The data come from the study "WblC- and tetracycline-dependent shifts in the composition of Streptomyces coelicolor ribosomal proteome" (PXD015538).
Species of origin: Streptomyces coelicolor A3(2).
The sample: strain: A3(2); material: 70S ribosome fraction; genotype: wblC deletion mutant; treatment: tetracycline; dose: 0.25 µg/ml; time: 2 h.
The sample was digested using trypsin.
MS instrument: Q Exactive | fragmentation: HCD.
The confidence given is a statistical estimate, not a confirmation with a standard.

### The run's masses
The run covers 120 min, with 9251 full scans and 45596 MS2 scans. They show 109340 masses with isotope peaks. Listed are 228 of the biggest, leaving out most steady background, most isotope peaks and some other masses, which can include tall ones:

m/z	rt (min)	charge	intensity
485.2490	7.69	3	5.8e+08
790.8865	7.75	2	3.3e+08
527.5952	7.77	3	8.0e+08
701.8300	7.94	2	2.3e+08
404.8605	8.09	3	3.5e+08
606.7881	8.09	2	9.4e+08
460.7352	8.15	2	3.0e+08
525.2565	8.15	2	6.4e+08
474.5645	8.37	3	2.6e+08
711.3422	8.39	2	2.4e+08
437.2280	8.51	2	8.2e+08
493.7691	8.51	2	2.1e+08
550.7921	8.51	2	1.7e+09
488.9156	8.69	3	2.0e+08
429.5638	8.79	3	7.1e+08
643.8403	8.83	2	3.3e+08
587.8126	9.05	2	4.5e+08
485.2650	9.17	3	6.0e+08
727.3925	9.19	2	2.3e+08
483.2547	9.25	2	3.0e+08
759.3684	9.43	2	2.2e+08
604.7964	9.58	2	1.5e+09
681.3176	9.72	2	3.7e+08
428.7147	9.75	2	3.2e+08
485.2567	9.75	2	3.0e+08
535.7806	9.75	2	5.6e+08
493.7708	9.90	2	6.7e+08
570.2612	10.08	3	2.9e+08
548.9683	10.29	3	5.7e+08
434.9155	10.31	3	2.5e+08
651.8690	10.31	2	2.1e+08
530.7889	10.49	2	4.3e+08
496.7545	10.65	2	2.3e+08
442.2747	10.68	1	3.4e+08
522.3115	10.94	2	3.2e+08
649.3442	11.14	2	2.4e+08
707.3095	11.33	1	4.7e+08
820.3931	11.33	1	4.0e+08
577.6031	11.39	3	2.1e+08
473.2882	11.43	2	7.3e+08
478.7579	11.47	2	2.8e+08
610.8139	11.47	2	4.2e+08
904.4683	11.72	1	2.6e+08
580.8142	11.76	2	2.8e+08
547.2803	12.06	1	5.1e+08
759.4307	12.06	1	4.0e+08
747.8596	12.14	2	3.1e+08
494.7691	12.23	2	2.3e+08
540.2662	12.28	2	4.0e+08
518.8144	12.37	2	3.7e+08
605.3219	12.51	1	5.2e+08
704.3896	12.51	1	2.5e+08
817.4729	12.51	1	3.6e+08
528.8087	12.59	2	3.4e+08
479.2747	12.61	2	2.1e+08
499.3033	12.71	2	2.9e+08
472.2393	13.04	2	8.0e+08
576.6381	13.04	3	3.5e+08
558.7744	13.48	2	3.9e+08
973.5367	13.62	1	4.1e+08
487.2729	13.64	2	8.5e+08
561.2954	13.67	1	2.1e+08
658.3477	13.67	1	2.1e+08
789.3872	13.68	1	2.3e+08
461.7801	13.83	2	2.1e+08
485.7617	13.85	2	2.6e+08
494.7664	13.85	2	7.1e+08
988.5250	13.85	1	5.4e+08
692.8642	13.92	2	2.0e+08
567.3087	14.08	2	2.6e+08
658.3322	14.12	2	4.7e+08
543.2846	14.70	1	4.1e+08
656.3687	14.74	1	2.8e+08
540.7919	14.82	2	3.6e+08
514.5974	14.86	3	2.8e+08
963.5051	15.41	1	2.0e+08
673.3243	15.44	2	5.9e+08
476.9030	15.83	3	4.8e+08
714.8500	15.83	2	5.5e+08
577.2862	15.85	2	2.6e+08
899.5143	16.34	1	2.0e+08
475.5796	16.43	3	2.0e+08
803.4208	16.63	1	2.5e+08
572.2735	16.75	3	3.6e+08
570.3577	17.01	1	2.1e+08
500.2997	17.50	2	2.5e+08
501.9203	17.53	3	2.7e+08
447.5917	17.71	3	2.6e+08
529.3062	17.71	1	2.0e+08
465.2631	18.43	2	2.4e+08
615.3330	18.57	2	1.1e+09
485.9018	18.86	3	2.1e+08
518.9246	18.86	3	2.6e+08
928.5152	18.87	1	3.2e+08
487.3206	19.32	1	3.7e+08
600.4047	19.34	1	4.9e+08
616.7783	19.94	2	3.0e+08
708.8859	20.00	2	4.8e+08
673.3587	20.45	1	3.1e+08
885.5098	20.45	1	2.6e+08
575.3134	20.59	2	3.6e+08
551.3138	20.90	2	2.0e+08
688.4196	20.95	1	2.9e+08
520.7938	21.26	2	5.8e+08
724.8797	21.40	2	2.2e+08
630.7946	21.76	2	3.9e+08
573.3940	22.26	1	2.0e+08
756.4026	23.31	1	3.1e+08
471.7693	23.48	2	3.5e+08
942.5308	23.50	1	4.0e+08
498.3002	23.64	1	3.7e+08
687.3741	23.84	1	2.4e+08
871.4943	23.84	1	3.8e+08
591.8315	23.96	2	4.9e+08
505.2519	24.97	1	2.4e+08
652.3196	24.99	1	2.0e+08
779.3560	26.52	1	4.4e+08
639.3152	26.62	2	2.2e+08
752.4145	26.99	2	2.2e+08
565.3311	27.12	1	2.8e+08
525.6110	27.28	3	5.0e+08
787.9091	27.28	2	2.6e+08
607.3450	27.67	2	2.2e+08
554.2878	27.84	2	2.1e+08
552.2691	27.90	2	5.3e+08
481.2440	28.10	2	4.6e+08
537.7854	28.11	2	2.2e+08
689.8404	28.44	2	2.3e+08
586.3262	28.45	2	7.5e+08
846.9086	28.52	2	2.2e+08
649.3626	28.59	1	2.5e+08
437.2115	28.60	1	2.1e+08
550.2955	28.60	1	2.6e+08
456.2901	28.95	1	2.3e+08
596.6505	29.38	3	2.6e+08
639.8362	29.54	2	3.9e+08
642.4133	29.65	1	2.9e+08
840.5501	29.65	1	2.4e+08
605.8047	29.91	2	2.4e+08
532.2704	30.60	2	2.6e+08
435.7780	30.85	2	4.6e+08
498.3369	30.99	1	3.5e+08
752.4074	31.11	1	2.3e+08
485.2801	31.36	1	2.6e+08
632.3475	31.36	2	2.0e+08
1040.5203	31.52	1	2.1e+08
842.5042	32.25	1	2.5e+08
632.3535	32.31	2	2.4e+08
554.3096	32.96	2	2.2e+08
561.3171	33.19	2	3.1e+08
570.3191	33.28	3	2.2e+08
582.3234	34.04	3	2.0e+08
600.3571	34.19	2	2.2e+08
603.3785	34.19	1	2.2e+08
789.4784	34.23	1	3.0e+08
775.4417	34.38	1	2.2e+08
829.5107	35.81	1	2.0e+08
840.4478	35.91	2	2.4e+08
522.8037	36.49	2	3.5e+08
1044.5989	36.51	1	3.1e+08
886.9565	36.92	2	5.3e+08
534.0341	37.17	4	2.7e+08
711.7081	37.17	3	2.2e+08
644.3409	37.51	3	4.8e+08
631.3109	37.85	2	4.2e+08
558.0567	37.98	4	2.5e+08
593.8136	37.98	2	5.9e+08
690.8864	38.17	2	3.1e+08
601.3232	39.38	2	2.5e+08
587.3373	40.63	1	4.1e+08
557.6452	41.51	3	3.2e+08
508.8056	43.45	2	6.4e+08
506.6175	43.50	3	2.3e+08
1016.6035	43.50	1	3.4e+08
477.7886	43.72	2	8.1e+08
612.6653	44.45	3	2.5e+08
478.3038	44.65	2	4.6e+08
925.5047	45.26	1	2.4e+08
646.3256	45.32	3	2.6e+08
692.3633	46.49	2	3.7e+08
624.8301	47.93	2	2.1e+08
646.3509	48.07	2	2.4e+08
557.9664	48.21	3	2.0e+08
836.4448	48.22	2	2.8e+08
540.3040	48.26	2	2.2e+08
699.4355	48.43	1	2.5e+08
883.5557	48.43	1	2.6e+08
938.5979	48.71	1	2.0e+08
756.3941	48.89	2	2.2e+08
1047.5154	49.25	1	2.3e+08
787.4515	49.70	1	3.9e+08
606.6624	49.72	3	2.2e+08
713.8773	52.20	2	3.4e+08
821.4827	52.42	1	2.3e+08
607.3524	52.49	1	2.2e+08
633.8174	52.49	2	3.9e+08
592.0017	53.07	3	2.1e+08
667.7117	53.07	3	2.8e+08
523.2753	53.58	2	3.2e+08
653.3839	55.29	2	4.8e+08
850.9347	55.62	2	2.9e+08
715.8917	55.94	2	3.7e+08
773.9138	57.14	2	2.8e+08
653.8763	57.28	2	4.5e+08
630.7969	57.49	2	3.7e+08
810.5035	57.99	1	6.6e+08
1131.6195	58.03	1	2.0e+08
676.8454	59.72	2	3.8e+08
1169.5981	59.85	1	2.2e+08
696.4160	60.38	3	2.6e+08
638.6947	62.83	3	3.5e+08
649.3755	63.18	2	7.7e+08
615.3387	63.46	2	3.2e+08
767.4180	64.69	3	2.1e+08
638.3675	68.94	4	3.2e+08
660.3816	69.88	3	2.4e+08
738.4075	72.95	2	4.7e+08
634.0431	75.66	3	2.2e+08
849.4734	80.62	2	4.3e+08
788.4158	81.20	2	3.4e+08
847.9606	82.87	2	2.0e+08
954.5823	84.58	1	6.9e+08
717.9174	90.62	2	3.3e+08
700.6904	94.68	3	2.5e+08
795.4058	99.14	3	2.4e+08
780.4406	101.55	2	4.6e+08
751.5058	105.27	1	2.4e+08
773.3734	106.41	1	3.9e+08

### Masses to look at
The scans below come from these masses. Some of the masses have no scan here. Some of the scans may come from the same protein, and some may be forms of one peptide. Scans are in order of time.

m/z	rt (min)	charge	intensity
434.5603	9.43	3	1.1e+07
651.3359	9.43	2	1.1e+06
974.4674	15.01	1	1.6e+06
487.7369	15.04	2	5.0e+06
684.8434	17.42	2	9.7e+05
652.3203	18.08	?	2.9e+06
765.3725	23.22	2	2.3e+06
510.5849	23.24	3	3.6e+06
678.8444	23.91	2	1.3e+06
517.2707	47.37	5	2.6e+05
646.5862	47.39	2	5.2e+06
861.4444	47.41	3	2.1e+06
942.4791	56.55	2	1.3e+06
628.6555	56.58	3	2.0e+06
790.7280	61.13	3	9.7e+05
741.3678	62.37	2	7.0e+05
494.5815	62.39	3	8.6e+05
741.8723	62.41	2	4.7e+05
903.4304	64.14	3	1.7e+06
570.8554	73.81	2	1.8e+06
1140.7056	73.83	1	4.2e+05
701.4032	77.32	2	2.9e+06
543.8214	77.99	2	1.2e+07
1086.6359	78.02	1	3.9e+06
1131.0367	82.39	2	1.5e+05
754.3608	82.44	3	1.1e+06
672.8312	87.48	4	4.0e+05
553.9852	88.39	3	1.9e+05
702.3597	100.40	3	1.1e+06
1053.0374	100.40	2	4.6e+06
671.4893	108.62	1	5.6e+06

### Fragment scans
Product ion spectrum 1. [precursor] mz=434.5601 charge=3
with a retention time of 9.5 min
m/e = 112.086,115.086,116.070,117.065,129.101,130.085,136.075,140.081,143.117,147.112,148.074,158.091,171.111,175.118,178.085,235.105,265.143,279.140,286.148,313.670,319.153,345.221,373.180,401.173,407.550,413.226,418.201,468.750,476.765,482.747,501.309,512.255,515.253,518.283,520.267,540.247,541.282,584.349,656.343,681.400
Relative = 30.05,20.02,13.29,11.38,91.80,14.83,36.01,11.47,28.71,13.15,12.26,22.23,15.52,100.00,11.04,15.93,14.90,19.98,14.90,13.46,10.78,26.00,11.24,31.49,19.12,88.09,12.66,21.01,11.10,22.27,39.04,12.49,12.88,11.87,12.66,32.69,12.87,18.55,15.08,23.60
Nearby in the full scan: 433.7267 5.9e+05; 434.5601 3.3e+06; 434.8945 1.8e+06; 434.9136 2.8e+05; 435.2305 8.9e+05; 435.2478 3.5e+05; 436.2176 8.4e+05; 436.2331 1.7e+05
Matches: {"REDRPM(ox)GVAVR": "99%"}
From: Electron transfer oxidoreductase (SCO4559, Q9XAQ1)
Fragment annotation:
175.12: y1 +R
345.22: y3 +AV
501.31: y5 +GV
286.15: b2 +RE
401.17: b3 +D
279.14: b4^2 +R
158.09: y1-NH3
584.35: y6-CH4SO
681.40: y7-CH4SO
540.25: b4-NH3
319.15: b5-NH3^2
373.18: a3
413.23: p-CH4SO^3
112.09: immonium R-NH3

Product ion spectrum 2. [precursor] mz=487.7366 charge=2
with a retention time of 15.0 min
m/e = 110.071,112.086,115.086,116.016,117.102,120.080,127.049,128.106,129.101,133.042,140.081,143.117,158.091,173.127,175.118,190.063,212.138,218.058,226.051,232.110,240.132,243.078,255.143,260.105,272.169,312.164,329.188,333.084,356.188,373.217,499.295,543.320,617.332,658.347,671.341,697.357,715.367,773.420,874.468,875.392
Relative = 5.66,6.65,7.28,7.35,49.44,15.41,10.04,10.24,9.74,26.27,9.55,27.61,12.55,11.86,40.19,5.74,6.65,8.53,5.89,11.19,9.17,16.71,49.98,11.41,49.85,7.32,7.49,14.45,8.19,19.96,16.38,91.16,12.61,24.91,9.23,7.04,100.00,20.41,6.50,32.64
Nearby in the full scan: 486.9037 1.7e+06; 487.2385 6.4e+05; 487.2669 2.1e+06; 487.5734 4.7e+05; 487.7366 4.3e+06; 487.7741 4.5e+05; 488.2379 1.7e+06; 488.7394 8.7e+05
Matches: {"VC(cam)GDGLTPR": "99%"}
From: Electron transfer oxidoreductase (SCO4559, Q9XAQ1)
Fragment annotation:
175.12: y1 +R
272.17: y2 +P
373.22: y3 +T
543.32: y5 +GL
658.35: y6 +D
715.37: y7 +G
875.39: y8 +C(cam)
260.11: b2 +VC(cam)
158.09: y1-NH3
255.14: y2-NH3
356.19: y3-NH3
697.36: y7-H2O
232.11: a2
190.06: int. C(cam)G-CO
218.06: int. C(cam)G
333.08: int. C(cam)GD
112.09: immonium R-NH3
133.04: immonium C(cam)

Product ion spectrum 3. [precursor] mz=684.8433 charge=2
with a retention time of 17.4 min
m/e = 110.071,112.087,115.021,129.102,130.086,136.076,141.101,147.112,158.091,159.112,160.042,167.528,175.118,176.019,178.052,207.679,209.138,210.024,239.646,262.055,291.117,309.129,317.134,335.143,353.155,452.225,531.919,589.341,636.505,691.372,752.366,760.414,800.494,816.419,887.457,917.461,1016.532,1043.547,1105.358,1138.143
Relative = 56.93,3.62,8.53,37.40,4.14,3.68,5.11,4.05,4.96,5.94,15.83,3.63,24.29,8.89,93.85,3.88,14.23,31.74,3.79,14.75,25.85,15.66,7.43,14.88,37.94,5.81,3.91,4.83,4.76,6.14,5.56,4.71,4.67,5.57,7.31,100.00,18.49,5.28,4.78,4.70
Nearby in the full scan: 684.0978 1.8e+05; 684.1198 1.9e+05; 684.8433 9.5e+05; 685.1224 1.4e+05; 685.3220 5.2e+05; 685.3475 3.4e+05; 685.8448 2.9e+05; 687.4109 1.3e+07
Matches: {"NTHVPEATSLSGR": "90%"}
From: Glycosyltransferase (SCO2590, Q8CJZ1)
Fragment annotation:
175.12: y1 +R
691.37: y7
917.46: y9 +PE
1016.53: y10 +V
353.16: b3 +NTH
452.23: b4 +V
158.09: y1-NH3
335.14: b3-H2O
110.07: immonium H
112.09: immonium R-NH3

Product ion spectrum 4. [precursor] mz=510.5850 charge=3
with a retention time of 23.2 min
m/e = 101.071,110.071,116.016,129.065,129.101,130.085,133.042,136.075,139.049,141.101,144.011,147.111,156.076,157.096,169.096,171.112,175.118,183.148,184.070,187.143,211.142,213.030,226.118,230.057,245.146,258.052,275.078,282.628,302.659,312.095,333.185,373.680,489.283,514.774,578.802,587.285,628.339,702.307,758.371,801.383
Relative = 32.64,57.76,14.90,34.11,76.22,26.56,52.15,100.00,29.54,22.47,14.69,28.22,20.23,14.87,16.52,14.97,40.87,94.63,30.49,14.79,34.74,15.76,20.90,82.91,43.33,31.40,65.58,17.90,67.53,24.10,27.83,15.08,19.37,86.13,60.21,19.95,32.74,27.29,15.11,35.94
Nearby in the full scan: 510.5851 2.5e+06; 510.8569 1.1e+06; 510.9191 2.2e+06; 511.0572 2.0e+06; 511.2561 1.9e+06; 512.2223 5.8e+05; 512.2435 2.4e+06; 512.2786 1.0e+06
Matches: {"C(cam)NVGAPIVDDRTGR": "99%"}
From: Electron transfer oxidoreductase (SCO4559, Q9XAQ1)
Fragment annotation:
175.12: y1 +R
333.19: y3 +TG
489.28: y4 +R
245.15: y4^2
302.66: y5^2 +D
514.77: y9^2
578.80: y11^2 +GA
628.34: y12^2 +V
275.08: b2 +C(cam)N
587.29: y5-NH3
702.31: y6-NH3
801.38: y7-NH3
258.05: b2-NH3
133.04: a1
101.07: int. GA-CO
129.07: int. GA
129.10: int. VG-CO
141.10: int. AP-CO
157.10: int. VG
169.10: int. AP
183.15: int. PI-CO
211.14: int. PI
226.12: int. GAP

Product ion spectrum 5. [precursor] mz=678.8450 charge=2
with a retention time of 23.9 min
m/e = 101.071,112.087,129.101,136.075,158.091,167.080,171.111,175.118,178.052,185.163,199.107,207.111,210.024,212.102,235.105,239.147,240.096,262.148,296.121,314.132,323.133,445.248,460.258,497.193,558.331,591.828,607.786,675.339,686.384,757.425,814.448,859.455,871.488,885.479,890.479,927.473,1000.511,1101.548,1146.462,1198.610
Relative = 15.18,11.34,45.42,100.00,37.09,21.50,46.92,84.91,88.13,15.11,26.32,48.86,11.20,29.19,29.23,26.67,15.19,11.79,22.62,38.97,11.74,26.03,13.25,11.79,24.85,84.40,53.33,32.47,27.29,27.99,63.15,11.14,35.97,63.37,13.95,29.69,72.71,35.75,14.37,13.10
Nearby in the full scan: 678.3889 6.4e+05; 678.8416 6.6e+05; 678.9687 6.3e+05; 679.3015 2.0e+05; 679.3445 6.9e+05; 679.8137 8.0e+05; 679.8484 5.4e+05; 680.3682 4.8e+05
Matches: {"SAPTDAGAQLGNVR": "99%"}
From: Hydrolase (SCO0427, Q9RL59)
Fragment annotation:
175.12: y1 +R
445.25: y4 +GNV
558.33: y5 +L
686.38: y6 +Q
757.43: y7 +A
814.45: y8 +G
885.48: y9 +A
1000.51: y10 +D
1101.55: y11 +T
1198.61: y12 +P
158.09: y1-NH3
296.12: int. PTD-H2O
314.13: int. PTD
101.07: immonium Q
112.09: immonium R-NH3

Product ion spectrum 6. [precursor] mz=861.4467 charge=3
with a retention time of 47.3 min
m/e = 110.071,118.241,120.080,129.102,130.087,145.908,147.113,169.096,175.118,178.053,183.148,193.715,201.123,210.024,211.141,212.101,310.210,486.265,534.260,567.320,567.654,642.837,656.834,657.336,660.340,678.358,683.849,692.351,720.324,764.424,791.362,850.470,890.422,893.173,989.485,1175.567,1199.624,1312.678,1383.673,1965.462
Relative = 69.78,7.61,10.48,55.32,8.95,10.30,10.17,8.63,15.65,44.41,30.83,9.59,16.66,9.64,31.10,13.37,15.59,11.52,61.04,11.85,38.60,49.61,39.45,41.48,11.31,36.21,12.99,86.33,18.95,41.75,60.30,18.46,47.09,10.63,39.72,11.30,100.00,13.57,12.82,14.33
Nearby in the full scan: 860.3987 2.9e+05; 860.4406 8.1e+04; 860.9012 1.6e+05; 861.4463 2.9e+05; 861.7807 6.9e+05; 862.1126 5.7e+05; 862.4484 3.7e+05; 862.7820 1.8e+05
Matches: {"LGEDKREVTFHAPLVVAADGNSTR": "90%"}
From: Electron transfer oxidoreductase (SCO4559, Q9XAQ1)
Fragment annotation:
175.12: y1 +R
534.26: y5
720.32: y7 +AD
791.36: y8 +A
890.42: y9 +V
989.49: y10 +V
1199.62: y12 +PL
1312.68: b11
656.83: b11^2
1383.67: b12 +A
692.35: b12^2
683.85: b12-NH3^2
169.10: int. AP
183.15: int. PL-CO
201.12: int. VT
211.14: int. PL
310.21: int. PLV
486.27: int. REVT
110.07: immonium H
120.08: immonium F
657.34: b11^2+i

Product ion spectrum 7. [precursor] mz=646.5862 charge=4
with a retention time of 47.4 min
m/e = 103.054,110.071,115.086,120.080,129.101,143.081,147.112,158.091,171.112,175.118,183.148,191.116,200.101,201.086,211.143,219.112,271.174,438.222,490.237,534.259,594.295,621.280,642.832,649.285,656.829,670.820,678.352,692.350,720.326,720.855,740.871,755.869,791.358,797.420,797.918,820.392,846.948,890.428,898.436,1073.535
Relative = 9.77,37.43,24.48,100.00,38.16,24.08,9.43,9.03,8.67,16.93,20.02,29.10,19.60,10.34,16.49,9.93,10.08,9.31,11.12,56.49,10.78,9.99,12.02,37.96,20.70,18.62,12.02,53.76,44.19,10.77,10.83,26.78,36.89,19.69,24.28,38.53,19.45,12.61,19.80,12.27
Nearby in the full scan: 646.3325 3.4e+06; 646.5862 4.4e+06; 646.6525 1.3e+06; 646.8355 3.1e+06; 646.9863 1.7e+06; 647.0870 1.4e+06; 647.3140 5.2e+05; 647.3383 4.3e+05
Matches: {"LGEDKREVTFHAPLVVAADGNSTR via the M+1 peak": "90%"}
From: Electron transfer oxidoreductase (SCO4559, Q9XAQ1)
Fragment annotation:
175.12: y1 +R
534.26: y5
649.29: y6 +D
720.33: y7 +A
791.36: y8 +A
890.43: y9 +V
171.11: b2 +LG
656.83: b11^2
438.22: b11^3
692.35: b12^2 +A
740.87: b13^2 +P
797.42: b14^2 +L
846.95: b15^2 +V
158.09: y1-NH3
115.09: int. AA-CO
143.08: int. AA
183.15: int. PL-CO
211.14: int. PL
110.07: immonium H
120.08: immonium F
797.92: b14^2+i

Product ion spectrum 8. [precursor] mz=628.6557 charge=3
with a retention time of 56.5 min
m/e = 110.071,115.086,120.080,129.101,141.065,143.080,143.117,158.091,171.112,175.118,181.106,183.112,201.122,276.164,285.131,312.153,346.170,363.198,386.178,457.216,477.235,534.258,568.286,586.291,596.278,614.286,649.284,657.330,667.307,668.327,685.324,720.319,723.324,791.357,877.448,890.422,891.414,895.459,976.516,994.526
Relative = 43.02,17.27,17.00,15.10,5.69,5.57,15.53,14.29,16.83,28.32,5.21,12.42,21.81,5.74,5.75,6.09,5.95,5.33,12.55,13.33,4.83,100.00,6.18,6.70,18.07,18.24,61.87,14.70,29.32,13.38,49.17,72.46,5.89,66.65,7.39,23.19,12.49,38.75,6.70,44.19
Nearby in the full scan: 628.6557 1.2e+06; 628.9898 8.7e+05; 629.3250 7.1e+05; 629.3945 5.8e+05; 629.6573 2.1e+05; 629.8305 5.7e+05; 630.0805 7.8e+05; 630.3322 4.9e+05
Relative to scan 6, this peptide measures about 698.37 Da lighter. The peaks in common include scan 6's y1, y5, y7, y8 and y9.
Matches: {"EVTFHAPLVVAADGNSTR": "99%"}
From: Electron transfer oxidoreductase (SCO4559, Q9XAQ1)
Fragment annotation:
175.12: y1 +R
276.16: y2 +T
363.20: y3 +S
534.26: y5 +GN
649.28: y6 +D
720.32: y7 +A
791.36: y8 +A
890.42: y9 +V
614.29: b5
685.32: b6 +A
895.46: b8 +PL
994.53: b9 +V
158.09: y1-NH3
346.17: y3-NH3
312.15: b3-H2O
596.28: b5-H2O
667.31: b6-H2O
877.45: b8-H2O
976.52: b9-H2O
201.12: a2
586.29: a5
657.33: a6
115.09: int. AA-CO
143.08: int. AA
143.12: int. VA-CO
171.11: int. VA
285.13: int. FH
386.18: int. TFH
457.22: int. TFHA
110.07: immonium H
120.08: immonium F

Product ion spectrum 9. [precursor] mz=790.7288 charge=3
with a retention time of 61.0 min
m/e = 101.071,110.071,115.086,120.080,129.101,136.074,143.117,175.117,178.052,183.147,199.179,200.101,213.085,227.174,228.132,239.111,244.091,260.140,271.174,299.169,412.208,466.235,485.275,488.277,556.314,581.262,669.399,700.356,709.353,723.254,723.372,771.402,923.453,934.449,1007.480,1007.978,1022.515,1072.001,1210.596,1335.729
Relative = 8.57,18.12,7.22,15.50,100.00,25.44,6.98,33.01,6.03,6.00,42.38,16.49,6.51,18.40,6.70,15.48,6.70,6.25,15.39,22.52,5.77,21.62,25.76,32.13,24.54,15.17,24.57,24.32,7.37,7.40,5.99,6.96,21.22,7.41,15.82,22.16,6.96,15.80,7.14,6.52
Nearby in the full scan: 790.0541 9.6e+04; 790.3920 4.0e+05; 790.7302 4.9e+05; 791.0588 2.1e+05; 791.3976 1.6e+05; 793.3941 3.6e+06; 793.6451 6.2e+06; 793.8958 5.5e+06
Matches: {"IIETGYPRNDYLYAPDLAER via the M+1 peak": "90%"}
From: Glycosyltransferase (SCO2590, Q8CJZ1)
Fragment annotation:
175.12: y1 +R
488.28: y4 +LAE
700.36: y6 +PD
771.40: y7 +A
934.45: y8 +Y
1210.60: y10 +YL
1007.48: y17^2
1072.00: y18^2 +E
227.17: b2 +II
709.35: b12-H2O^2
199.18: a2
136.07: immonium Y
1007.98: y17^2+i

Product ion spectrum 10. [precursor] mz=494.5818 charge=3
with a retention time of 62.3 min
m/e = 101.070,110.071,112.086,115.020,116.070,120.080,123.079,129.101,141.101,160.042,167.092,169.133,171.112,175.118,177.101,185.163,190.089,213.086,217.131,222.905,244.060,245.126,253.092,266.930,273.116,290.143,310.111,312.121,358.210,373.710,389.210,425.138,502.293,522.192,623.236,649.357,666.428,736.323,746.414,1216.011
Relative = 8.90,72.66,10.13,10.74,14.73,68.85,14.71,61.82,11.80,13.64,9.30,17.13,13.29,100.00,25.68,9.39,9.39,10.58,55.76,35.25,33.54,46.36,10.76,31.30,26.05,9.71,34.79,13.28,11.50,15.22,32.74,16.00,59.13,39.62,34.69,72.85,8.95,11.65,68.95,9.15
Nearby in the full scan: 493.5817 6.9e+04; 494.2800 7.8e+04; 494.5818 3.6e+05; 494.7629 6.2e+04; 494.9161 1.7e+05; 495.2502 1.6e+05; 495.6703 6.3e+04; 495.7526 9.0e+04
Matches: {"TPDGHDIPFLVDR": "99%"}
From: Glycosyltransferase (SCO2590, Q8CJZ1)
Fragment annotation:
175.12: y1 +R
290.14: y2 +D
389.21: y3 +V
502.29: y4 +L
649.36: y5 +F
746.41: y6 +P
373.71: y6^2
623.24: b6
312.12: b6^2
736.32: b7 +I
273.12: y2-NH3
171.11: a2
213.09: int. PD
217.13: int. PF-CO
245.13: int. PF
253.09: int. HD
310.11: int. DGH
358.21: int. IPF
425.14: int. DGHD
522.19: int. PDGHD
110.07: immonium H
112.09: immonium R-NH3
120.08: immonium F

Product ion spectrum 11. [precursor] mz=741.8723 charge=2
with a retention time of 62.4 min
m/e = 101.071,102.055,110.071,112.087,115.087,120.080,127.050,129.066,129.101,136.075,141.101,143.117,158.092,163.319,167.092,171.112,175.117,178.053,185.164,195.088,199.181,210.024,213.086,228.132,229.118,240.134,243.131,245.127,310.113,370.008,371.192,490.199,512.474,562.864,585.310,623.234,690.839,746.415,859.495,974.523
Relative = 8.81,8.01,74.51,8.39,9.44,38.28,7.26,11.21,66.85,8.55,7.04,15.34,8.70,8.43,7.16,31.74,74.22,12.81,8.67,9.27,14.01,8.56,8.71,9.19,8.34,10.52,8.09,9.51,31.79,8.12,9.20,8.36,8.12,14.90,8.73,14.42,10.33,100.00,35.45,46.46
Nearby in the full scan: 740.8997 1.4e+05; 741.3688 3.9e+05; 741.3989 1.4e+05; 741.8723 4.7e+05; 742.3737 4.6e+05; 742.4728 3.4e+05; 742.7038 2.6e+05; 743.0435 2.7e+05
Matches: {"TPDGHDIPFLVDR via the M+1 peak": "90%"}
From: Glycosyltransferase (SCO2590, Q8CJZ1)
Fragment annotation:
175.12: y1 +R
746.42: y6
859.50: y7 +I
974.52: y8 +D
690.84: y12^2
623.23: b6
158.09: y1-NH3
490.20: b5-H2O
171.11: a2
167.09: int. GH-CO
195.09: int. GH
213.09: int. PD
229.12: int. DI
245.13: int. PF
310.11: int. DGH
110.07: immonium H
112.09: immonium R-NH3
120.08: immonium F

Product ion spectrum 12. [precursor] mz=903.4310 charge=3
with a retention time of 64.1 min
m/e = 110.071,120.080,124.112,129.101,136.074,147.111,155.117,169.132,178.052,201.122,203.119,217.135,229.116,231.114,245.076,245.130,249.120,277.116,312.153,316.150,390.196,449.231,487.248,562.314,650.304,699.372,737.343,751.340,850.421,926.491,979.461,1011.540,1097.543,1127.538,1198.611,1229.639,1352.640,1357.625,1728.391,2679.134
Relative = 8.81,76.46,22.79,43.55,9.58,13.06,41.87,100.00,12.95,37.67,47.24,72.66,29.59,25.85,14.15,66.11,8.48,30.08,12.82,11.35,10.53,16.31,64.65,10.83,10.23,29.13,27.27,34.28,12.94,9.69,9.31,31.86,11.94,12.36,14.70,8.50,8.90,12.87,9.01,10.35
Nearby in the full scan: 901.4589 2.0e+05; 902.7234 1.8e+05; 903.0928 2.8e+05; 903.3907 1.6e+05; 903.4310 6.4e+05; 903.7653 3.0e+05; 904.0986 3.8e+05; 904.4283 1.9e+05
Matches: {"LMVESLDESGSDFVTGNVQHINSTK via the M+1 peak": "90%"}
From: Glycosyltransferase (SCO2590, Q8CJZ1)
Fragment annotation:
147.11: y1 +K
449.23: y4 +NST
562.31: y5 +I
699.37: y6 +H
926.49: y8 +VQ
1198.61: y11 +TGN
245.13: b2 +LM
129.10: y1-H2O
217.14: a2
316.15: int. VES
110.07: immonium H
120.08: immonium F

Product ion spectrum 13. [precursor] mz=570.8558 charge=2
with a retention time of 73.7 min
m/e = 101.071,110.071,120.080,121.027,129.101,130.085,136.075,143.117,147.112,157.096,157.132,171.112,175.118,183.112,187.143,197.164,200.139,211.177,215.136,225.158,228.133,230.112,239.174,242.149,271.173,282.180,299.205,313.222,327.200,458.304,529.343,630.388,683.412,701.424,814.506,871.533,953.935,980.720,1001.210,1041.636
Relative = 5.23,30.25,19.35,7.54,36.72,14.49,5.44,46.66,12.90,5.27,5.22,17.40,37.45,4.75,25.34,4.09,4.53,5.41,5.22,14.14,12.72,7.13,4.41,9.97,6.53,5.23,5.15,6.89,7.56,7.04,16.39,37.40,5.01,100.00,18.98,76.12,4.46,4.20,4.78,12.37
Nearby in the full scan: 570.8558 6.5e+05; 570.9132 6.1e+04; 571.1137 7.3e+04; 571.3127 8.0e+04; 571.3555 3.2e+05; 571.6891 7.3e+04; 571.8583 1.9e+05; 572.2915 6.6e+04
Matches: {"VGIGIATAGLLR": "99%"}
From: Glycosyltransferase (SCO2590, Q8CJZ1)
Fragment annotation:
175.12: y1 +R
458.30: y4 +GLL
529.34: y5 +A
630.39: y6 +T
701.42: y7 +A
814.51: y8 +I
871.53: y9 +G
1041.64: y11 +GI
157.10: b2 +VG
327.20: b4 +IG
271.17: y2-NH3
129.10: a2
299.21: a4
143.12: int. GI-CO
171.11: int. GI
228.13: int. GIG
230.11: int. TAG
242.15: int. GIA

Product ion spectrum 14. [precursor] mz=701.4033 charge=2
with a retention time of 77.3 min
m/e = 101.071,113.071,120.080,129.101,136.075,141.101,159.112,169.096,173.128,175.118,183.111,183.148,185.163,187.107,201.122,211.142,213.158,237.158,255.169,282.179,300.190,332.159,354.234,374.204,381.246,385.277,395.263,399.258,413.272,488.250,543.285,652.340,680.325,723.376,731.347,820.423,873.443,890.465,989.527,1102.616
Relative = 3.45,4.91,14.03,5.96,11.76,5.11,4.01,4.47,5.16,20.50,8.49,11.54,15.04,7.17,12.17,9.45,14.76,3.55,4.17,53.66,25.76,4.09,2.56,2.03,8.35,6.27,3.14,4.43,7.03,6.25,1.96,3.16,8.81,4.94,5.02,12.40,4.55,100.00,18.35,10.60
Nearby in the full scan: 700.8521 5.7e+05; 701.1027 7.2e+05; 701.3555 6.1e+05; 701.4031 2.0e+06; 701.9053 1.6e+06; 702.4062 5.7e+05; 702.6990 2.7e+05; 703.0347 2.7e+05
Matches: {"LSVIVPIYNVER": "99%"}
From: Glycosyltransferase (SCO2590, Q8CJZ1)
Fragment annotation:
175.12: y1 +R
680.33: y5
890.47: y7 +PI
989.53: y8 +V
1102.62: y9 +I
201.12: b2 +LS
300.19: b3 +V
413.27: b4 +I
873.44: y7-NH3
183.11: b2-H2O
282.18: b3-H2O
395.26: b4-H2O
173.13: a2
385.28: a4
159.11: int. SV-CO
169.10: int. SV-H2O
183.15: int. PI-CO
185.16: int. VI-CO
187.11: int. SV
211.14: int. PI
213.16: int. VI
374.20: int. PIY
399.26: int. SVIV
488.25: int. PIYN
136.08: immonium Y

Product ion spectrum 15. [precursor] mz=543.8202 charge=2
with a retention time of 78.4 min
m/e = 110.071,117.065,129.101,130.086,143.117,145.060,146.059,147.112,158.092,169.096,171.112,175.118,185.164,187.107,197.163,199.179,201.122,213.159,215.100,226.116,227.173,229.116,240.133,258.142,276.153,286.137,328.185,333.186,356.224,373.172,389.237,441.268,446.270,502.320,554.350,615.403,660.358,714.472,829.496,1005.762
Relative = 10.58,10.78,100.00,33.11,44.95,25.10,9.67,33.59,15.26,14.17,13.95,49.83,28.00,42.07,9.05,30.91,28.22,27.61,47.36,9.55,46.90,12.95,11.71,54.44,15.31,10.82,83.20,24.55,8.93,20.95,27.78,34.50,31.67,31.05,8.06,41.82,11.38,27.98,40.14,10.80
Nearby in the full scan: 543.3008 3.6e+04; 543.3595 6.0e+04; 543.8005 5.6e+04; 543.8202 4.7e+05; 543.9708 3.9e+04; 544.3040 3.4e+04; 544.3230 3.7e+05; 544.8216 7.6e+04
Matches: {"SGLDVLLLEK": "99%"}
From: Electron transfer oxidoreductase (SCO4559, Q9XAQ1)
Fragment annotation:
147.11: y1 +K
276.15: y2 +E
389.24: y3 +L
502.32: y4 +L
615.40: y5 +L
714.47: y6 +V
829.50: y7 +D
145.06: b2 +SG
258.14: b3 +L
373.17: b4 +D
129.10: y1-H2O
130.09: y1-NH3
240.13: b3-H2O
117.07: a2
286.14: int. GLD
328.19: int. LDV
441.27: int. LDVL

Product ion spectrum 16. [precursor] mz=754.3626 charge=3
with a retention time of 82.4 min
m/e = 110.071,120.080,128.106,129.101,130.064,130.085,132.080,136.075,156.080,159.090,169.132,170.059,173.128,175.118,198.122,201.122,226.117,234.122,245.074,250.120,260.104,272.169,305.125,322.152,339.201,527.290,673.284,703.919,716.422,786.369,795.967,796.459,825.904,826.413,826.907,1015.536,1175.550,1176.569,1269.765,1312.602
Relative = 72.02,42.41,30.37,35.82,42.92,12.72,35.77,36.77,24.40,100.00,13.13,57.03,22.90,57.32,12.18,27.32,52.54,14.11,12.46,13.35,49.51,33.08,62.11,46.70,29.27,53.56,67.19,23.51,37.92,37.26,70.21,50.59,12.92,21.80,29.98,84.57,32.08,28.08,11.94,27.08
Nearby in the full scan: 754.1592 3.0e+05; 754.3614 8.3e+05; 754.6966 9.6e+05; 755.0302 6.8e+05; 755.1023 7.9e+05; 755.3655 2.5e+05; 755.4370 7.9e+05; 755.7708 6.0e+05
Matches: {"WYNFPQLHC(cam)PSDLSVLER": "90%"}
From: Glycosyltransferase (SCO2590, Q8CJZ1)
Fragment annotation:
175.12: y1 +R
716.42: y6
1015.54: y9 +PSD
1175.55: y10 +C(cam)
1312.60: y11 +H
825.90: y14^2 +PQL
322.15: a2
339.20: int. PQL
110.07: immonium H
120.08: immonium F
136.08: immonium Y
159.09: immonium W
826.41: y14^2+i

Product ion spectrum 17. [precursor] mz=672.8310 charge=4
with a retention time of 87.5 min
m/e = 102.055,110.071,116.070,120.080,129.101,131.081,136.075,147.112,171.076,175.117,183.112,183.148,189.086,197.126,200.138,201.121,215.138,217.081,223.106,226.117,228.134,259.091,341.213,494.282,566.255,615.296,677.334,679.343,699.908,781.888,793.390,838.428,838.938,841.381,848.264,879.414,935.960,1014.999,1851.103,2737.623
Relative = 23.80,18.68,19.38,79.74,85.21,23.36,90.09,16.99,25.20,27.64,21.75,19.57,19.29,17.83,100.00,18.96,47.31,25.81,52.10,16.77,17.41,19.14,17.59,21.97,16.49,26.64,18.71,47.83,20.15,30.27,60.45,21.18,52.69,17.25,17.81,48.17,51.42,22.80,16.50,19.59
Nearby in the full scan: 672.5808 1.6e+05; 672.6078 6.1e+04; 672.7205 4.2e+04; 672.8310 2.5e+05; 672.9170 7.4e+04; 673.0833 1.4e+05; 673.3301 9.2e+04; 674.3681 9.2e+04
Matches: {"TSEELVSALGDLDKVSAEYADRYR via the M+1 peak": "90%"}
From: Glycosyltransferase (SCO2590, Q8CJZ1)
Fragment annotation:
175.12: y1 +R
494.28: y3 +RY
615.30: y10^2
679.34: y11^2 +K
793.39: y13^2 +LD
879.41: y15^2 +GD
935.96: y16^2 +L
1015.00: y18^2 +SA
189.09: b2 +TS
171.08: b2-H2O
102.06: immonium E
136.08: immonium Y

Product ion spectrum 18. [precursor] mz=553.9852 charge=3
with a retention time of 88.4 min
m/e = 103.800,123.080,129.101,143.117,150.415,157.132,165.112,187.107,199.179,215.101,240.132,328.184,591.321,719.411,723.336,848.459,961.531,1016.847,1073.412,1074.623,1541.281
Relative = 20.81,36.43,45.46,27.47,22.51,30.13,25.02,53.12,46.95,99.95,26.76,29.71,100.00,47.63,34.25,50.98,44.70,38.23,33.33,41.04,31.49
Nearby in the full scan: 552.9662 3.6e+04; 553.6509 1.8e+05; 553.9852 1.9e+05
Matches: {"SGLDVLLLEKTAFPR via the M+1 peak": "90%"}
From: Electron transfer oxidoreductase (SCO4559, Q9XAQ1)
Fragment annotation:
591.32: y5
719.41: y6 +K
848.46: y7 +E
961.53: y8 +L
1074.62: y9 +L
240.13: b3-H2O
328.18: int. LDV

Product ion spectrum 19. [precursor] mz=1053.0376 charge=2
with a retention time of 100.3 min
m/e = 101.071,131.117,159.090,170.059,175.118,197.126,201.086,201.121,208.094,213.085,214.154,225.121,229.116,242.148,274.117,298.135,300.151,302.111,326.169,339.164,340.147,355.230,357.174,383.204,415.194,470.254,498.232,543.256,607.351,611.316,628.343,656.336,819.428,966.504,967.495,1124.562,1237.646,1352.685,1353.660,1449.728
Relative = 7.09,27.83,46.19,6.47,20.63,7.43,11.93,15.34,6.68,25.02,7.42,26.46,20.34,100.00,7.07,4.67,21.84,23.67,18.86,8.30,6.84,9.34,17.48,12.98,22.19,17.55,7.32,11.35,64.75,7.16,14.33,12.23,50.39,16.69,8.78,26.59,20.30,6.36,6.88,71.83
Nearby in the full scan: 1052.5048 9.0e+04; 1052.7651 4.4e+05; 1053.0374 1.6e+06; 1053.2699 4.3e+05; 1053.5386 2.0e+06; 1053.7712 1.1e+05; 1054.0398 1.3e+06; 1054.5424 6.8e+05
Matches: {"LQLDWPDLASFPDYGLVR": "99%"}
From: Electron transfer oxidoreductase (SCO4559, Q9XAQ1)
Fragment annotation:
175.12: y1 +R
607.35: y5
819.43: y7 +PD
966.50: y8 +F
1124.56: y10 +AS
1237.65: y11 +L
1352.69: y12 +D
1449.73: y13 +P
242.15: b2 +LQ
355.23: b3 +L
470.25: b4 +D
656.34: b5 +W
225.12: b2-NH3
214.15: a2
628.34: a5
201.12: int. LD-CO
213.09: int. PD
229.12: int. LD
274.12: int. DW-CO
300.15: int. DLA
302.11: int. DW
326.17: int. PDL
357.17: int. QLD
415.19: int. LDW
101.07: immonium Q
159.09: immonium W

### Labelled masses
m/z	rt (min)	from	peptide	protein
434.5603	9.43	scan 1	REDRPM(ox)GVAVR	Electron transfer oxidoreductase (Q9XAQ1)
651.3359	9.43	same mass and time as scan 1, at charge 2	REDRPM(ox)GVAVR	Electron transfer oxidoreductase (Q9XAQ1)
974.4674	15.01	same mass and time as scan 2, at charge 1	VC(cam)GDGLTPR	Electron transfer oxidoreductase (Q9XAQ1)
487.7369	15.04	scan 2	VC(cam)GDGLTPR	Electron transfer oxidoreductase (Q9XAQ1)
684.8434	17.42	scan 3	NTHVPEATSLSGR	Glycosyltransferase (Q8CJZ1)
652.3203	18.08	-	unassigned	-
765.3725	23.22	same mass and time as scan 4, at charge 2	C(cam)NVGAPIVDDRTGR	Electron transfer oxidoreductase (Q9XAQ1)
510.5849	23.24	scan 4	C(cam)NVGAPIVDDRTGR	Electron transfer oxidoreductase (Q9XAQ1)
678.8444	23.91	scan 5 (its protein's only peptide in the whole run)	SAPTDAGAQLGNVR	Hydrolase (Q9RL59) (rests on one peptide)
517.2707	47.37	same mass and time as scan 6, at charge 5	LGEDKREVTFHAPLVVAADGNSTR	Electron transfer oxidoreductase (Q9XAQ1)
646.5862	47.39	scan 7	LGEDKREVTFHAPLVVAADGNSTR via the M+1 peak	Electron transfer oxidoreductase (Q9XAQ1)
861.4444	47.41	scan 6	LGEDKREVTFHAPLVVAADGNSTR	Electron transfer oxidoreductase (Q9XAQ1)
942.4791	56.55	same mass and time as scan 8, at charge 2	EVTFHAPLVVAADGNSTR	Electron transfer oxidoreductase (Q9XAQ1)
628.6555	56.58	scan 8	EVTFHAPLVVAADGNSTR	Electron transfer oxidoreductase (Q9XAQ1)
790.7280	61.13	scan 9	IIETGYPRNDYLYAPDLAER via the M+1 peak	Glycosyltransferase (Q8CJZ1)
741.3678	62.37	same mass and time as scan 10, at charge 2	TPDGHDIPFLVDR	Glycosyltransferase (Q8CJZ1)
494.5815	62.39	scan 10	TPDGHDIPFLVDR	Glycosyltransferase (Q8CJZ1)
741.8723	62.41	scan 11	TPDGHDIPFLVDR via the M+1 peak	Glycosyltransferase (Q8CJZ1)
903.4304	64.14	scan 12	LMVESLDESGSDFVTGNVQHINSTK via the M+1 peak	Glycosyltransferase (Q8CJZ1)
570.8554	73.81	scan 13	VGIGIATAGLLR	Glycosyltransferase (Q8CJZ1)
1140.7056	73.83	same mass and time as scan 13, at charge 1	VGIGIATAGLLR	Glycosyltransferase (Q8CJZ1)
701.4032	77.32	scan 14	LSVIVPIYNVER	Glycosyltransferase (Q8CJZ1)
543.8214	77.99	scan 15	SGLDVLLLEK	Electron transfer oxidoreductase (Q9XAQ1)
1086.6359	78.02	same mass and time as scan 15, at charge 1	SGLDVLLLEK	Electron transfer oxidoreductase (Q9XAQ1)
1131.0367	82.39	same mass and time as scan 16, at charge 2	WYNFPQLHC(cam)PSDLSVLER	Glycosyltransferase (Q8CJZ1)
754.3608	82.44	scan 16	WYNFPQLHC(cam)PSDLSVLER	Glycosyltransferase (Q8CJZ1)
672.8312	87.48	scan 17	TSEELVSALGDLDKVSAEYADRYR via the M+1 peak	Glycosyltransferase (Q8CJZ1)
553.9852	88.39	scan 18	SGLDVLLLEKTAFPR via the M+1 peak	Electron transfer oxidoreductase (Q9XAQ1)
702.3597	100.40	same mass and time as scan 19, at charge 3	LQLDWPDLASFPDYGLVR	Electron transfer oxidoreductase (Q9XAQ1)
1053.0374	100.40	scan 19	LQLDWPDLASFPDYGLVR	Electron transfer oxidoreductase (Q9XAQ1)
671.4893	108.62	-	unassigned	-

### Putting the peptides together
- Scans 1, 2, 4, 6, 7, 8, 15, 18 and 19: 8 peptides of Electron transfer oxidoreductase (SCO4559, Q9XAQ1). These scans cover residues 34-48, 51-59, 92-109, 133-146, 154-177 and 187-197 of its 430 residues.
- Scans 3, 9, 10, 11, 12, 13, 14, 16 and 17: 8 peptides of Glycosyltransferase (SCO2590, Q8CJZ1). These scans cover residues 5-16, 104-128, 426-438, 470-481, 762-774, 797-814, 982-1001 and 1145-1168 of its 1197 residues.